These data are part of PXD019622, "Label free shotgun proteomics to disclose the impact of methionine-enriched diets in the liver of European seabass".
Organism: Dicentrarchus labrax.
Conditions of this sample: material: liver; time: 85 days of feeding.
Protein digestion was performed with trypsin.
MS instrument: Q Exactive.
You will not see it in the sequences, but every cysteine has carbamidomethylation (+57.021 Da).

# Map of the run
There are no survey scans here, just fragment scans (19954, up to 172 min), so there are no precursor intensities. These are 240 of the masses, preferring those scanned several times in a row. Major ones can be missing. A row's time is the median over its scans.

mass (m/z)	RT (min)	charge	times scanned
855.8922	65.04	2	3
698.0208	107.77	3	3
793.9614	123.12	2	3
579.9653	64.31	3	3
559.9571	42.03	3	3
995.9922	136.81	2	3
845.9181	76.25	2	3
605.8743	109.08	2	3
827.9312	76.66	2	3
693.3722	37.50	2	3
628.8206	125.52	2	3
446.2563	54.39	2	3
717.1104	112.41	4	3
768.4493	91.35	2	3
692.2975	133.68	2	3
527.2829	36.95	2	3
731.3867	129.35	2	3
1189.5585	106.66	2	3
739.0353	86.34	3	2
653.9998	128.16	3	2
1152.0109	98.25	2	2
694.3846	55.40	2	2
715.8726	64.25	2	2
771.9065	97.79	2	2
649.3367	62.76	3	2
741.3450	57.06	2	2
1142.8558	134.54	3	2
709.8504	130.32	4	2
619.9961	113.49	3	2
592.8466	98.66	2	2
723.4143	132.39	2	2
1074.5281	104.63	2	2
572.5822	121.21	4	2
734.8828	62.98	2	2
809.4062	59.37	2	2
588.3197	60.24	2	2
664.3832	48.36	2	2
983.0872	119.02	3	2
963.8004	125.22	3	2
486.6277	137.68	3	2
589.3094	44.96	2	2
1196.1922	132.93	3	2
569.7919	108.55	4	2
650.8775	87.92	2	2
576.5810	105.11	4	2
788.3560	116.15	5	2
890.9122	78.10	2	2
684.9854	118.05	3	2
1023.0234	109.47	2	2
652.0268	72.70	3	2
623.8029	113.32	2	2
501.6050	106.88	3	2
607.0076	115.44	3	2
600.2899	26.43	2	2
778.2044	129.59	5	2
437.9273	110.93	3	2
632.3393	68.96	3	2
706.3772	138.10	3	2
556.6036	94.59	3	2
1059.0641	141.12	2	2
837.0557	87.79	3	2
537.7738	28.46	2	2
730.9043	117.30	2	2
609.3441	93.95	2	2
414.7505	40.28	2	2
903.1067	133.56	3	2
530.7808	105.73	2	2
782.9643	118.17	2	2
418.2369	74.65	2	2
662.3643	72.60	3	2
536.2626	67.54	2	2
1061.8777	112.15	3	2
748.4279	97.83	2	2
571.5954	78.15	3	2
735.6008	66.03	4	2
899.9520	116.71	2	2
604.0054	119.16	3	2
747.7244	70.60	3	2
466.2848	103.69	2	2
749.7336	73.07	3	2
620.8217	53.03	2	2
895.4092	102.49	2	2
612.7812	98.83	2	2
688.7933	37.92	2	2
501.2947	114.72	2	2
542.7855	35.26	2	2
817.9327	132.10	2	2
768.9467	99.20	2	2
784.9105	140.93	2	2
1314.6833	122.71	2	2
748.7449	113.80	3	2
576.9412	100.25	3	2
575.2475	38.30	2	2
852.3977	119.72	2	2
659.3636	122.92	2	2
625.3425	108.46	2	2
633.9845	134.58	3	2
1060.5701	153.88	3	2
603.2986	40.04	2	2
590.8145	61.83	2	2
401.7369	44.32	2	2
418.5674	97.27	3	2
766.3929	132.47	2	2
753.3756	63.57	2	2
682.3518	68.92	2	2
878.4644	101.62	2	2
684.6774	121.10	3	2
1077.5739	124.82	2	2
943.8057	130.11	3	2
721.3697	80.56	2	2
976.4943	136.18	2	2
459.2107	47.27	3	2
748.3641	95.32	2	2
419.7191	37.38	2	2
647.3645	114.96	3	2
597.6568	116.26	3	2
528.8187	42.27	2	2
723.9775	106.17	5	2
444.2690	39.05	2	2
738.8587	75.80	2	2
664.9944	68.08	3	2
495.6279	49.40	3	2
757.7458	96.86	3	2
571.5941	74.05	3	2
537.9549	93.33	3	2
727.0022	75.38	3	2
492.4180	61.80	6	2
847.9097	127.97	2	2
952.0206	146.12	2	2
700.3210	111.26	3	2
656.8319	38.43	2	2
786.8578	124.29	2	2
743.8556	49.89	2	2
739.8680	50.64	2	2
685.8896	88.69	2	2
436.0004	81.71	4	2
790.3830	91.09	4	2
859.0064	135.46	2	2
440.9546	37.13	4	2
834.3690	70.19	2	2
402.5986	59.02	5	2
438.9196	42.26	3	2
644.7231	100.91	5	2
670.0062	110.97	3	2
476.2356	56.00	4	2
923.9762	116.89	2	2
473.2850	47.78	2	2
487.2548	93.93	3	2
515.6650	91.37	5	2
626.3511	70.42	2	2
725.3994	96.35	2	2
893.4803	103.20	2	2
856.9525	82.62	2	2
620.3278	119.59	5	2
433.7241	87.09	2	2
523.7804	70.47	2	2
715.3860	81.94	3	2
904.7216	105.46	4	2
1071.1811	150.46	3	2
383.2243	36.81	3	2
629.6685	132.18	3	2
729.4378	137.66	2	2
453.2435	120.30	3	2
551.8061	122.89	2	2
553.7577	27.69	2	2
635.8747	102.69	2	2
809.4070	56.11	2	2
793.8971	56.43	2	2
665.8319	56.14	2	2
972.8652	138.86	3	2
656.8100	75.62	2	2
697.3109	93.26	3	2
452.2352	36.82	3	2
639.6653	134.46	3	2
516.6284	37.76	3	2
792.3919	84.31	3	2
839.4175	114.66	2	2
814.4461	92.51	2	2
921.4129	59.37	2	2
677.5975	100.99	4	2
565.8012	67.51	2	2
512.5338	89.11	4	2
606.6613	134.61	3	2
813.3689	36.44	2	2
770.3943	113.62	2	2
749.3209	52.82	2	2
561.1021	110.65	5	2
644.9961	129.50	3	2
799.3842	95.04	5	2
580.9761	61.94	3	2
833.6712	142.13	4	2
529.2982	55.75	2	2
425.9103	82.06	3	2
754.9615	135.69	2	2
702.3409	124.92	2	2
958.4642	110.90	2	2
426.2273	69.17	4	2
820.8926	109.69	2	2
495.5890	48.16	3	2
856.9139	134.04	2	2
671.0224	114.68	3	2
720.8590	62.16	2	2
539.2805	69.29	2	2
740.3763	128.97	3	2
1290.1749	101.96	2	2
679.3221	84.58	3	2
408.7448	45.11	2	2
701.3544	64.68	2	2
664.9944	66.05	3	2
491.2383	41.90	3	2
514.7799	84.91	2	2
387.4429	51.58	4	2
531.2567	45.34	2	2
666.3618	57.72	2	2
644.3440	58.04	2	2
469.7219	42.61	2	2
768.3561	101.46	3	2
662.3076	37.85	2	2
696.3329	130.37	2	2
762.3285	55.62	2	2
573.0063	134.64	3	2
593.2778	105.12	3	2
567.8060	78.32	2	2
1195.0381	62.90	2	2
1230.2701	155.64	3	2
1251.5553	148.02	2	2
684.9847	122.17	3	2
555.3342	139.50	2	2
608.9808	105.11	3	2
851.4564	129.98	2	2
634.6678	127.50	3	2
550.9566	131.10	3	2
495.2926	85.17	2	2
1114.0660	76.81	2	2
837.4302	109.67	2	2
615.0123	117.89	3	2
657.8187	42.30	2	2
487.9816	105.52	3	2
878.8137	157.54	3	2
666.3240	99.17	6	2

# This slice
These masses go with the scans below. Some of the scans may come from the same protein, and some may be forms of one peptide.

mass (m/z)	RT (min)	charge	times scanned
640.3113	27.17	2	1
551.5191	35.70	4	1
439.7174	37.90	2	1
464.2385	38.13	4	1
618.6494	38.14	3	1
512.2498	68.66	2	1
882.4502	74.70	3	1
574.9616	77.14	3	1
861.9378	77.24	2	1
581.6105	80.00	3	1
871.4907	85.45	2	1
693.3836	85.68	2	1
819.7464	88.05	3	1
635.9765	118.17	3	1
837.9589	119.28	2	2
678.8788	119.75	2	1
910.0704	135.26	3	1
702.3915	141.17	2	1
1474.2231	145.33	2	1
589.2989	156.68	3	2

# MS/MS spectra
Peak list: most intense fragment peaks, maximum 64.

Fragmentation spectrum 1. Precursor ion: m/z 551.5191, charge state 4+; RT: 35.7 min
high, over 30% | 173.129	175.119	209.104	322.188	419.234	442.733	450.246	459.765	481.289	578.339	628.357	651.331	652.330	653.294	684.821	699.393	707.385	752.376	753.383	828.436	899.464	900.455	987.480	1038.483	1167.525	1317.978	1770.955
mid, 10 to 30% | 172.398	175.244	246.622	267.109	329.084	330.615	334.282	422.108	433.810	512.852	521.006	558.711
Shortlist:
- RPLNFAEAHESDEEKQFR | 0.99
Assigned peaks: {"y1": 175.119, "y2": 322.188, "y3": 450.246, "y4": 578.339, "y5": 707.385, "y8": 1038.483, "y9": 1167.525, "b4": 481.289, "b5": 628.357, "b6": 699.393, "b7": 828.436, "b8": 899.464, "int AH": 209.104, "int HE": 267.109}

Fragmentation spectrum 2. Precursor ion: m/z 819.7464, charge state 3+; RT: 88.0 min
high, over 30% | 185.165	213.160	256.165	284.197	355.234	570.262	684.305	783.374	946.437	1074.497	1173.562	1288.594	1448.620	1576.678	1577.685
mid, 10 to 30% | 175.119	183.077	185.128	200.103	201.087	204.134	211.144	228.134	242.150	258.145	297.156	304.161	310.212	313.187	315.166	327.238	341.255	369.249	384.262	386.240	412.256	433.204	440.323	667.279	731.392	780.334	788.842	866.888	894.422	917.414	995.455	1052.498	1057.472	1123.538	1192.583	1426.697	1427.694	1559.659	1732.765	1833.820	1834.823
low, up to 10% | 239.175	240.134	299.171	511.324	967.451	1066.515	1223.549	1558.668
Shortlist:
- VLAALGVTGVQCDVQYVNHEER | 0.99
Assigned peaks: {"y1": 175.119, "y2": 304.161, "y3": 433.204, "y4": 570.262, "y5": 684.305, "y6": 783.374, "y7": 946.437, "y8": 1074.497, "y9": 1173.562, "y10": 1288.594, "y11": 1448.620, "y12": 1576.678, "y12²⁺": 788.842, "y14": 1732.765, "y14²⁺": 866.888, "y15": 1833.820, "y15²⁺": 917.414, "y17²⁺": 995.455, "b2": 213.160, "b3": 284.197, "b4": 355.234, "y5-NH3": 667.279, "y8-NH3": 1057.472, "y12-H2O": 1558.668, "y12-NH3": 1559.659, "y12-NH3²⁺": 780.334, "a2": 185.165, "a4": 327.238, "int LA": 185.128, "int VQ": 228.134, "int GVT-H2O": 240.134, "int ALG": 242.150, "int LAA": 256.165, "int GVT": 258.145, "int AALG": 313.187, "int GVTG": 315.166, "int LAAL": 369.249, "y12 M+1": 1577.685, "y15 M+1": 1834.823}

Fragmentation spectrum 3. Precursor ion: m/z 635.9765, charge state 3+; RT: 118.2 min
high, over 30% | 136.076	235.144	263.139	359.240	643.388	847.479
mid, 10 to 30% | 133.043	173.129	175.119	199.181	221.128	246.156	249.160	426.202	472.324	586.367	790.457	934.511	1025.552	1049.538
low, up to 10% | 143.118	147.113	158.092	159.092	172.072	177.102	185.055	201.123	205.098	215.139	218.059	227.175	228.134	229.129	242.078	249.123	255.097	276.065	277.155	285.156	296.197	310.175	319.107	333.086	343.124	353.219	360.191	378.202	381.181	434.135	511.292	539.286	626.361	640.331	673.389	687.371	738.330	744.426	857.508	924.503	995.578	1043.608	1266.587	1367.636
Shortlist:
- YVYITGCDSGFGNLLAR | 0.99
Assigned peaks: {"y1": 175.119, "y2": 246.156, "y3": 359.240, "y4": 472.324, "y5": 586.367, "y6": 643.388, "y7": 790.457, "y8": 847.479, "y9": 934.511, "y10": 1049.538, "y12": 1266.587, "y13": 1367.636, "b2": 263.139, "b3": 426.202, "b4": 539.286, "b5": 640.331, "y1-NH3": 158.092, "y2-NH3": 229.129, "y6-NH3": 626.361, "a2": 235.144, "a4": 511.292, "int GN": 172.072, "int GF-CO": 177.102, "int GF": 205.098, "int IT": 215.139, "int GC": 218.059, "int NL": 228.134, "int YI-CO": 249.160, "int CD": 276.065, "int YI": 277.155, "int GNL": 285.156, "int TGC": 319.107, "int GCD": 333.086, "int YIT-H2O": 360.191, "int YIT": 378.202, "int TGCD": 434.135, "imm C(cam)": 133.043, "imm Y": 136.076}
Likely interfering peptide: LLSVLAGLVQEK, 2+, precursor 635.39. Ions: y1 147.113, b2 227.175, y6 673.389, y7 744.426, y8 857.508, y10 1043.608

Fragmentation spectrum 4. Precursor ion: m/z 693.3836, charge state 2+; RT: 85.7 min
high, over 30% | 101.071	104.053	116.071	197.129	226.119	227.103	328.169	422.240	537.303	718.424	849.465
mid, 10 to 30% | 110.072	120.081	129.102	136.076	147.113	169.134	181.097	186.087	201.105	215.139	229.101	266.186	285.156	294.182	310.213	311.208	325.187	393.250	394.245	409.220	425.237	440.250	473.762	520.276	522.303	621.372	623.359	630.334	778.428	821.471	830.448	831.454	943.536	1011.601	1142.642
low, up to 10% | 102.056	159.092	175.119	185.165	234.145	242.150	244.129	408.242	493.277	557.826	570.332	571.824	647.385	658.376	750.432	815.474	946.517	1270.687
Shortlist:
- MPVITVHAPPVQP | 0.99
Assigned peaks: {"y1": 116.071, "y2": 244.129, "y4": 440.250, "y5": 537.303, "b2": 229.101, "b3": 328.169, "b7": 778.428, "b8": 849.465, "b8²⁺": 425.237, "b9": 946.517, "b9²⁺": 473.762, "b11": 1142.642, "b11²⁺": 571.824, "b12": 1270.687, "y2-H2O": 226.119, "y2-NH3": 227.103, "y3-H2O": 325.187, "y4-H2O": 422.240, "y5-NH3": 520.276, "y11-H2O²⁺": 570.332, "b6-H2O": 623.359, "b8-H2O": 831.454, "a2": 201.105, "a7": 750.432, "a8": 821.471, "int PV-CO": 169.134, "int PV": 197.129, "int IT": 215.139, "int PPV": 294.182, "int PVI": 310.213, "int TVHA": 409.220, "int PVITVH": 647.385, "imm Q": 101.071, "imm M": 104.053, "imm H": 110.072}

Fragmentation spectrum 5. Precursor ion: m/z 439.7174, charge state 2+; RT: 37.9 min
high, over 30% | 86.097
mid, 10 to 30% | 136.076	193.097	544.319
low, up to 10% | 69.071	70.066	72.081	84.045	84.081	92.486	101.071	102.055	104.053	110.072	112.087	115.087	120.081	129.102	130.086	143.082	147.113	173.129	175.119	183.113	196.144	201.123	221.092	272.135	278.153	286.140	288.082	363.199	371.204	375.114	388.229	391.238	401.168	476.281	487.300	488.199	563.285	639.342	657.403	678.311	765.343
Shortlist:
- ISDGDLMK | 0.99
Assigned peaks: {"y1": 147.113, "y2": 278.153, "y3": 391.238, "y5": 563.285, "y6": 678.311, "y7": 765.343, "b2": 201.123, "b5": 488.199, "y1-H2O": 129.102, "y1-NH3": 130.086, "b2-H2O": 183.113, "a2": 173.129, "int GDL": 286.140, "int DGD": 288.082, "int SDGD": 375.114, "int DGDL": 401.168, "imm K-NH3": 84.081, "imm L/I": 86.097, "imm M": 104.053}
Likely interfering peptide: GYIGVVNR, 2+, precursor 439.25. Ions: y1 175.119, b2 221.092, y3 388.229, y4 487.300, y5 544.319, y6 657.403

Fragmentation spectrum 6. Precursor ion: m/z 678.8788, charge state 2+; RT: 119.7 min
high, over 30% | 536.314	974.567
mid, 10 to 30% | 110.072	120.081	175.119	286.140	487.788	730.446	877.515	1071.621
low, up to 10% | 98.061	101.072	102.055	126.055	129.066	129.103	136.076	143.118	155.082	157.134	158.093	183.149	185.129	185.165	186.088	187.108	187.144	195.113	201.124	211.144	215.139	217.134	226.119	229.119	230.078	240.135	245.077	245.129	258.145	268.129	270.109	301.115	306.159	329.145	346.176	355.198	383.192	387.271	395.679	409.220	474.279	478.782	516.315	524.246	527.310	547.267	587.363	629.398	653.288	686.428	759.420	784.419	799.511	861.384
Shortlist:
- GDLPPFTIEVIR | 0.99
Assigned peaks: {"y1": 175.119, "y3": 387.271, "y4": 516.315, "y5": 629.398, "y6": 730.446, "y7": 877.515, "y8": 974.567, "y8²⁺": 487.788, "y9": 1071.621, "y9²⁺": 536.314, "b3": 286.140, "b4": 383.192, "y1-NH3": 158.093, "y8-H2O²⁺": 478.782, "y9-H2O²⁺": 527.310, "b3-H2O": 268.129, "a3": 258.145, "a4": 355.198, "int LP-CO": 183.149, "int TI-CO": 187.144, "int PP": 195.113, "int DL-CO": 201.124, "int LP": 211.144, "int TI": 215.139, "int PF-CO": 217.134, "int DL": 229.119, "int PF": 245.129, "int PFT": 346.176, "imm E": 102.055, "imm F": 120.081}

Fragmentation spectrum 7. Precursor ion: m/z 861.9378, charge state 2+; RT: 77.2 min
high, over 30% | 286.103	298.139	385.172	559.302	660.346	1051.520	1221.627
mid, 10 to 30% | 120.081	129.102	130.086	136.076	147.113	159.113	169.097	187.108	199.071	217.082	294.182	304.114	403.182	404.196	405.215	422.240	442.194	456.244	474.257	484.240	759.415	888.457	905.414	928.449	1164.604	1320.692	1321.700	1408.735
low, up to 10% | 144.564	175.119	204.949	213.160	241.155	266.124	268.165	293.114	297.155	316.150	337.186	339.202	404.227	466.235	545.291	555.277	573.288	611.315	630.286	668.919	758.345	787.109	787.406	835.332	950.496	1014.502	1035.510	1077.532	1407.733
Shortlist:
- VSESVGIYEVTHQFK | 0.99
Assigned peaks: {"y1": 147.113, "y2": 294.182, "y3": 422.240, "y4": 559.302, "y5": 660.346, "y6": 759.415, "y7": 888.457, "y8": 1051.520, "y9": 1164.604, "y10": 1221.627, "y10²⁺": 611.315, "y11": 1320.692, "y12": 1407.733, "b2": 187.108, "b3": 316.150, "b4": 403.182, "y1-H2O": 129.102, "y1-NH3": 130.086, "y3-H2O": 404.227, "y3-NH3": 405.215, "b2-H2O": 169.097, "b3-H2O": 298.139, "b4-H2O": 385.172, "b5-H2O": 484.240, "a2": 159.113, "int SE-H2O": 199.071, "int SE": 217.082, "int HQ": 266.124, "int SES-H2O": 286.103, "int YE": 293.114, "int SES": 304.114, "imm F": 120.081, "imm Y": 136.076, "y11 M+1": 1321.700, "y12 M+1": 1408.735}

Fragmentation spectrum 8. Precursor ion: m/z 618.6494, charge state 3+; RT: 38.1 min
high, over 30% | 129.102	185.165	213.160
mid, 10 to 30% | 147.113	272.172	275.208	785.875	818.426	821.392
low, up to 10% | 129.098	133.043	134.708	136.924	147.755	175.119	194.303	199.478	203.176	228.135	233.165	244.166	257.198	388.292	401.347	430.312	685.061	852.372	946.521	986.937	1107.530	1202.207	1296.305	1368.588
Shortlist:
- VIASCFTEKGEEDLKK | 0.90
Assigned peaks: {"y1": 147.113, "y2": 275.208, "y3": 388.292, "y7": 818.426, "y8": 946.521, "y13²⁺": 785.875, "y14²⁺": 821.392, "b2": 213.160, "y1-H2O": 129.102, "y2-H2O": 257.198, "a2": 185.165, "imm C(cam)": 133.043}

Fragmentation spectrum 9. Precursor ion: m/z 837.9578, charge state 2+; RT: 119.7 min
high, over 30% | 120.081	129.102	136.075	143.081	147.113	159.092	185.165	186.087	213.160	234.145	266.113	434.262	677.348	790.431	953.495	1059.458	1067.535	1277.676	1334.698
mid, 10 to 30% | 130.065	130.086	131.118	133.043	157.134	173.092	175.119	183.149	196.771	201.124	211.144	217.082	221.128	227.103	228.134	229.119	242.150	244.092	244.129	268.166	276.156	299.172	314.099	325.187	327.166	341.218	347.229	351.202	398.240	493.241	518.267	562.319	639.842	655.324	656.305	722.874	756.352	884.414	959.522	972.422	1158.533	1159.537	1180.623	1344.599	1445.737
Shortlist:
- VLQGPLNYLDQSLSK | 0.99
Assigned peaks: {"y1": 147.113, "y2": 234.145, "y3": 347.229, "y4": 434.262, "y5": 562.319, "y6": 677.348, "y7": 790.431, "y8": 953.495, "y9": 1067.535, "y10": 1180.623, "y11": 1277.676, "y12": 1334.698, "b2": 213.160, "b3": 341.218, "b4": 398.240, "y1-H2O": 129.102, "y1-NH3": 130.086, "y13-NH3": 1445.737, "y13-H2O²⁺": 722.874, "a2": 185.165, "int PL-CO": 183.149, "int QG": 186.087, "int SL": 201.124, "int PL": 211.144, "int LN": 228.134, "int LD": 229.119, "int LQ": 242.150, "int DQ": 244.092, "int GPL": 268.166, "int LQG": 299.172, "int PLN": 325.187, "imm Y": 136.075}

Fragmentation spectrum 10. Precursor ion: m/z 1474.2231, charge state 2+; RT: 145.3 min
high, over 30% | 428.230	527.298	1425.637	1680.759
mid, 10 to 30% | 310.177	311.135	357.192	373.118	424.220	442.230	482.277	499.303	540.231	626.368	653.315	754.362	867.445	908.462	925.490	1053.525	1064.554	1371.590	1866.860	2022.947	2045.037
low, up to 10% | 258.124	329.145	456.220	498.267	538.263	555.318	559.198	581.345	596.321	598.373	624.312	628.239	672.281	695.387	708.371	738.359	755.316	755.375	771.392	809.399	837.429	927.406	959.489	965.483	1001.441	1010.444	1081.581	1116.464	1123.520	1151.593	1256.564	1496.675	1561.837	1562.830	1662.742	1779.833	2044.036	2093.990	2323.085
Shortlist:
- GLWAVVNNAGVSVPSAPCDWLTIDDYK | 0.99
Assigned peaks: {"y2": 310.177, "y4": 540.231, "y5": 653.315, "y6": 754.362, "y7": 867.445, "y8": 1053.525, "y11": 1425.637, "y12": 1496.675, "y14": 1680.759, "y15": 1779.833, "y16": 1866.860, "y18": 2022.947, "y19": 2093.990, "b3": 357.192, "b4": 428.230, "b5": 527.298, "b6": 626.368, "b9": 925.490, "b11": 1081.581, "y14-H2O": 1662.742, "b8-NH3": 837.429, "b9-NH3": 908.462, "b10-NH3": 965.483, "b11-NH3": 1064.554, "b12-NH3": 1151.593, "a5": 499.303, "a6": 598.373, "int WA": 258.124, "int PCD": 373.118, "int PCDW": 559.198, "int PSAPCD": 628.239, "int PCDWL": 672.281}

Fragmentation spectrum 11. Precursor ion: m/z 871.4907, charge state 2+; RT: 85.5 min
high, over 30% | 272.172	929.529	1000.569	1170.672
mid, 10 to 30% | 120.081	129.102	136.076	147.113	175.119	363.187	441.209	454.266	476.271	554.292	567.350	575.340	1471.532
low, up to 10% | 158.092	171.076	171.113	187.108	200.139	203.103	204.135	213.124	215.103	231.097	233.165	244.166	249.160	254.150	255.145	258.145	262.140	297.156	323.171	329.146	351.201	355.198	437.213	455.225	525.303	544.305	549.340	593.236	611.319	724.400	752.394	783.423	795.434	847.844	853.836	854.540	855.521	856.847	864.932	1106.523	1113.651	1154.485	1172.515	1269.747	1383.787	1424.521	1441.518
Shortlist:
- LGTSGGVGLAPGTVVITDK | 0.99
Assigned peaks: {"y1": 147.113, "y2": 262.140, "y3": 363.187, "y4": 476.271, "y5": 575.340, "y9": 929.529, "y10": 1000.569, "y11": 1113.651, "y12": 1170.672, "y13": 1269.747, "y15": 1383.787, "b2": 171.113, "y1-H2O": 129.102, "b3-H2O": 254.150, "b6-H2O": 455.225, "b7-H2O": 554.292, "b8-H2O": 611.319, "b9-H2O": 724.400, "b10-H2O": 795.434, "a3": 244.166, "int GTV": 258.145, "int PGTV": 355.198, "int PGTVV": 454.266, "int PGTVVI": 567.350}

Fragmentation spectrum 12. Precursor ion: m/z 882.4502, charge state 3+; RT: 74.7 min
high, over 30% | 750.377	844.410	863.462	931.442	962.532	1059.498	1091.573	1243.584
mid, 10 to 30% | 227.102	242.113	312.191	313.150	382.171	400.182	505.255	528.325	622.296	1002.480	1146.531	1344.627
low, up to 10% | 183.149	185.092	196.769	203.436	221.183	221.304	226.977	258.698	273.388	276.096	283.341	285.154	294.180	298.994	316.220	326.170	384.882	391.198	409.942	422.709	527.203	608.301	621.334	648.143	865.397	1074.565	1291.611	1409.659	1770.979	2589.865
Shortlist:
- ILQEHELVEPLTPSGASPNQAQMR | 0.99
Assigned peaks: {"y4": 505.255, "y7": 844.410, "y7²⁺": 422.709, "y8": 931.442, "y9": 1002.480, "y10": 1059.498, "y11": 1146.531, "y12": 1243.584, "y12²⁺": 622.296, "y13": 1344.627, "b5": 621.334, "b6": 750.377, "b7": 863.462, "b8": 962.532, "b9": 1091.573, "int PS": 185.092, "int EP": 227.102, "int PSG": 242.113, "int PLT-H2O": 294.180, "int PLT": 312.191, "int PSGA": 313.150, "int VEP": 326.170, "int PSGAS": 400.182}

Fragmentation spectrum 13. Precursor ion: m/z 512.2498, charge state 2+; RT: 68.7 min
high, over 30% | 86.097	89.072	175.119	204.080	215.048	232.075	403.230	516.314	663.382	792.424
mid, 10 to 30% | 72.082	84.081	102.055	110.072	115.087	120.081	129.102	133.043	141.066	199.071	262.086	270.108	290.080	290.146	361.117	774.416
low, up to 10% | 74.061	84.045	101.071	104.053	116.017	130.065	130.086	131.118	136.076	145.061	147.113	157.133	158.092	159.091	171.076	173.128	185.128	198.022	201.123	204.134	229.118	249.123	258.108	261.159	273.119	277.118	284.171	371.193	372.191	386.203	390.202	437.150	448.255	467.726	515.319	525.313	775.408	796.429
Shortlist:
- ACEFLLDR | 0.99
Assigned peaks: {"y1": 175.119, "y2": 290.146, "y3": 403.230, "y4": 516.314, "y5": 663.382, "y6": 792.424, "b2": 232.075, "b3": 361.117, "y1-NH3": 158.092, "y2-NH3": 273.119, "y3-NH3": 386.203, "y6-H2O": 774.416, "y7-H2O²⁺": 467.726, "a2": 204.080, "int LD-CO": 201.123, "int LD": 229.118, "int EF-CO": 249.123, "int FL": 261.159, "int CE-CO": 262.086, "int EF": 277.118, "int CE": 290.080, "int EFL-H2O": 372.191, "int EFL": 390.202, "int CEF": 437.150, "imm E-H2O": 84.045, "imm L/I": 86.097, "imm E": 102.055, "imm F": 120.081, "imm C(cam)": 133.043}

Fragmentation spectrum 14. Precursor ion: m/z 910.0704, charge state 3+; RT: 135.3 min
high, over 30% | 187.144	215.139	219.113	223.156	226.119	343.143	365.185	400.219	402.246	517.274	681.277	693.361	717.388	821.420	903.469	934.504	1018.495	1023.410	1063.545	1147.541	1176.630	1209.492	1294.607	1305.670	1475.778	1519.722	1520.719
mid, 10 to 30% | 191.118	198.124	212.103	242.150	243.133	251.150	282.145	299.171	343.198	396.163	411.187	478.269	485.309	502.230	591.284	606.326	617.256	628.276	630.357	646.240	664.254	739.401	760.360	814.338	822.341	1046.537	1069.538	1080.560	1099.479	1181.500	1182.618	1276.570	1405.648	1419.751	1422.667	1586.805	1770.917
Shortlist: unknown

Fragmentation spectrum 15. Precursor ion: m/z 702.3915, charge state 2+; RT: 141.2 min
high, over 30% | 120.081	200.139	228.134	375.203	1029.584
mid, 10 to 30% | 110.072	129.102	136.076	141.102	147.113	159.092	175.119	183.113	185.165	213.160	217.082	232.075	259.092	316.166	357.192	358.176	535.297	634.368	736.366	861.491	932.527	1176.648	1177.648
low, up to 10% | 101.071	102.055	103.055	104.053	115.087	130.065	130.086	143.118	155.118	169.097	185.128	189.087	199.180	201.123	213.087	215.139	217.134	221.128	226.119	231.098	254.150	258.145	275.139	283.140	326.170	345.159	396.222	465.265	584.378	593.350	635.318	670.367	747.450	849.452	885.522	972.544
Shortlist:
- NLFPANLVAAAFR | 0.99
Assigned peaks: {"y1": 175.119, "y5": 535.297, "y6": 634.368, "y7": 747.450, "y8": 861.491, "y9": 932.527, "y10": 1029.584, "y11": 1176.648, "b2": 228.134, "b3": 375.203, "b3-H2O": 357.192, "b3-NH3": 358.176, "a2": 200.139, "int PA-CO": 141.102, "int PA": 169.097, "int LV-CO": 185.165, "int LV": 213.160, "int PAN": 283.140, "int FPA": 316.166, "int PANL": 396.222, "imm F": 120.081, "y11 M+1": 1177.648}

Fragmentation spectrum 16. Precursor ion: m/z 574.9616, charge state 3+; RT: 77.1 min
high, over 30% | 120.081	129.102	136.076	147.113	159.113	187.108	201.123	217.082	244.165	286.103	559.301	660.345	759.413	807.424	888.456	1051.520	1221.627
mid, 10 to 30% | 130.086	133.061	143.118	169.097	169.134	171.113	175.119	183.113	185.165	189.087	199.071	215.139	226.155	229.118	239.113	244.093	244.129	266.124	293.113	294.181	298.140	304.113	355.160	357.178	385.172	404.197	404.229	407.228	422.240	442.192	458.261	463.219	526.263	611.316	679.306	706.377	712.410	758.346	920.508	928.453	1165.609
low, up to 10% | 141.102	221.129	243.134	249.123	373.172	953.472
Same neutral mass as scan 7, in a different charge state and at about the same time. Shared peaks include that scan's y3, y4, y5, y6, y7, y8, y10 and y10²⁺.
Shortlist:
- VSESVGIYEVTHQFK | 0.99
Assigned peaks: {"y1": 147.113, "y2": 294.181, "y3": 422.240, "y4": 559.301, "y5": 660.345, "y6": 759.413, "y7": 888.456, "y8": 1051.520, "y8²⁺": 526.263, "y10": 1221.627, "y10²⁺": 611.316, "b2": 187.108, "y1-H2O": 129.102, "y1-NH3": 130.086, "y3-H2O": 404.229, "b2-H2O": 169.097, "b3-H2O": 298.140, "b4-H2O": 385.172, "a2": 159.113, "int GI-CO": 143.118, "int GI": 171.113, "int VT-H2O": 183.113, "int SE-CO": 189.087, "int SE-H2O": 199.071, "int VT": 201.123, "int SE": 217.082, "int EV": 229.118, "int TH": 239.113, "int SVG": 244.129, "int HQ": 266.124, "int SES-H2O": 286.103, "int YE": 293.113, "int SES": 304.113, "int ESVG": 373.172, "int GIYE": 463.219, "imm F": 120.081, "imm Y": 136.076}

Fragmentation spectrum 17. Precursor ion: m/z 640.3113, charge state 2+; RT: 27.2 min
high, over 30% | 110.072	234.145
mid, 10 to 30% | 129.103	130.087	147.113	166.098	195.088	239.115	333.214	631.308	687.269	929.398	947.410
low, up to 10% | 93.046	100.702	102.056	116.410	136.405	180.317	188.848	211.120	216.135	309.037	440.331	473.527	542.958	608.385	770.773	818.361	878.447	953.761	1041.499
Shortlist:
- KPDSEENFVSK | 0.90
Assigned peaks: {"y1": 147.113, "y2": 234.145, "y3": 333.214, "b8": 947.410, "y1-H2O": 129.103, "y1-NH3": 130.087, "y2-H2O": 216.135, "b8-H2O": 929.398, "precursor-H2O²⁺": 631.308, "imm E": 102.056}

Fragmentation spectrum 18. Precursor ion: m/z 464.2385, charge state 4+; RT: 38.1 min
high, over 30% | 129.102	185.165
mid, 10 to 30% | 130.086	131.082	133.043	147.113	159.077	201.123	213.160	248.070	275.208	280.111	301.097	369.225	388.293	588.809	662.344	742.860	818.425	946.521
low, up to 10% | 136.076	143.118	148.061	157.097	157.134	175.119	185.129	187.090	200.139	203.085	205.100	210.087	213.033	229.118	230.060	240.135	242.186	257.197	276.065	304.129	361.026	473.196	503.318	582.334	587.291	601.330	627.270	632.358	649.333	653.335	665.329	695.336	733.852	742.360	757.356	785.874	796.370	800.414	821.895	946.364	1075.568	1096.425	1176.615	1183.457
Same neutral mass as scan 8, at another charge and at about the same time. Shared peaks include that scan's b2, y1, y2, y3, y7, y8 and y13²⁺.
Shortlist:
- VIASCFTEKGEEDLKK | 0.99
Assigned peaks: {"y1": 147.113, "y2": 275.208, "y3": 388.293, "y4": 503.318, "y5": 632.358, "y7": 818.425, "y8": 946.521, "y9": 1075.568, "y10": 1176.615, "y10²⁺": 588.809, "y11²⁺": 662.344, "y12²⁺": 742.360, "y13²⁺": 785.874, "b2": 213.160, "y1-H2O": 129.102, "y1-NH3": 130.086, "y2-H2O": 257.197, "y7-H2O": 800.414, "y11-H2O²⁺": 653.335, "y12-NH3²⁺": 733.852, "a2": 185.165, "imm C(cam)": 133.043, "y12²⁺ M+1": 742.860}

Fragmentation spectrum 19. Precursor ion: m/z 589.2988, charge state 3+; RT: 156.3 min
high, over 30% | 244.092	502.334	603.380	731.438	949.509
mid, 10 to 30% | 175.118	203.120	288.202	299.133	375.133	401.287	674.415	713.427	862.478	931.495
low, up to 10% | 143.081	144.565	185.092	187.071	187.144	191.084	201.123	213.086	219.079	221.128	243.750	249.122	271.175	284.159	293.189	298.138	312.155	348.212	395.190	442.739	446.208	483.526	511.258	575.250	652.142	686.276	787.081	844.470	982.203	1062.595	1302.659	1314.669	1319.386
Shortlist: none found

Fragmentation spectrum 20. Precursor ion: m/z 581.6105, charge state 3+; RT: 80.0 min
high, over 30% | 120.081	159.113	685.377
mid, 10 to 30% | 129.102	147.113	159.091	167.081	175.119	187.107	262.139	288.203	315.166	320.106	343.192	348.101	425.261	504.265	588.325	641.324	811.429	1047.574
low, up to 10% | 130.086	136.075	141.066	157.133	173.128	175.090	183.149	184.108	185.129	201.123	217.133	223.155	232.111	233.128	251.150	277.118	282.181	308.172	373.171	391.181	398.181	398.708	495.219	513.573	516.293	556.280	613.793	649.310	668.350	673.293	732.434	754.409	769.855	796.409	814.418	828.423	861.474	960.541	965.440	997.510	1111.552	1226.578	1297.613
Shortlist:
- SVQMADGGWGLHIEDK | 0.99
Assigned peaks: {"y1": 147.113, "y2": 262.139, "y3": 391.181, "y4": 504.265, "y5": 641.324, "y6": 754.409, "y7": 811.429, "y8": 997.510, "y10": 1111.552, "y10²⁺": 556.280, "y11": 1226.578, "y11²⁺": 613.793, "y12": 1297.613, "y12²⁺": 649.310, "b2": 187.107, "b3": 315.166, "y1-H2O": 129.102, "y1-NH3": 130.086, "y3-H2O": 373.171, "y14-H2O²⁺": 769.855, "a2": 159.113, "int GLH": 308.172, "int HIED": 495.219, "imm W": 159.091}

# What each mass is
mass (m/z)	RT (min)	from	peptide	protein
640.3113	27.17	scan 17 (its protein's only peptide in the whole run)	KPDSEENFVSK	PADI2 (rests on one peptide)
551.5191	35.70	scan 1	RPLNFAEAHESDEEKQFR	capns1b
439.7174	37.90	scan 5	ISDGDLMK	Retinol dehydrogenase 3 (A0A8C4HDH0)
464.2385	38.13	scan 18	VIASCFTEKGEEDLKK	Retinol dehydrogenase 3 (A0A8C4HDH0)
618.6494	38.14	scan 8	VIASCFTEKGEEDLKK	Retinol dehydrogenase 3 (A0A8C4HDH0)
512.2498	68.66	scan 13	ACEFLLDR	lss
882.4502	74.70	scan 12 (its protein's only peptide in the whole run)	ILQEHELVEPLTPSGASPNQAQMR	erbb2 (rests on one peptide)
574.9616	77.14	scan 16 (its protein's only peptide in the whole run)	VSESVGIYEVTHQFK	CXXC motif containing zinc binding protein (A0A8P4KI11) (rests on one peptide)
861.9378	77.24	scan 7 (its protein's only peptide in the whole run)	VSESVGIYEVTHQFK	CXXC motif containing zinc binding protein (A0A8P4KI11) (rests on one peptide)
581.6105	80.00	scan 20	SVQMADGGWGLHIEDK	lss
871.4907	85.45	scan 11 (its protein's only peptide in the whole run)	LGTSGGVGLAPGTVVITDK	Uridine phosphorylase (A0A8C4DS92) (rests on one peptide)
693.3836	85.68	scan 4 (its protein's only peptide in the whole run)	MPVITVHAPPVQP	Membrane-spanning 4-domains subfamily A member 4A (A0A8P4FVJ7) (rests on one peptide)
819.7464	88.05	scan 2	VLAALGVTGVQCDVQYVNHEER	mars1
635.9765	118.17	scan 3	YVYITGCDSGFGNLLAR	Retinol dehydrogenase 3 (A0A8C4HDH0)
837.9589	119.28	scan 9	VLQGPLNYLDQSLSK	mars1
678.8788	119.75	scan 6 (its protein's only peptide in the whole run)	GDLPPFTIEVIR	ndufab1b (rests on one peptide)
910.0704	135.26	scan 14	no label	-
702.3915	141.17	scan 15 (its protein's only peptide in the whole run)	NLFPANLVAAAFR	Amino acid transporter (A0A8P4G1H3) (rests on one peptide)
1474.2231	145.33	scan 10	GLWAVVNNAGVSVPSAPCDWLTIDDYK	Retinol dehydrogenase 3 (A0A8C4HDH0)
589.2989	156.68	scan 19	no label	-

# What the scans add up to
- Scans 2 and 9: 2 peptides of Methionine--tRNA ligase, cytoplasmic (mars1, A0A8C4E8Q1). These scans cover residues 15-36 and 113-127 of its 927 residues.
- Scans 3, 5, 8, 10 and 18: 4 peptides of Retinol dehydrogenase 3 (LOC127378845, A0A8C4HDH0). These scans cover residues 31-47, 56-71, 105-131 and 257-264 of its 319 residues.
- Scans 13 and 20: 2 peptides of Terpene cyclase/mutase family member (lss, A0A8C4I6W1). These scans cover residues 134-149 and 616-623 of its 735 residues.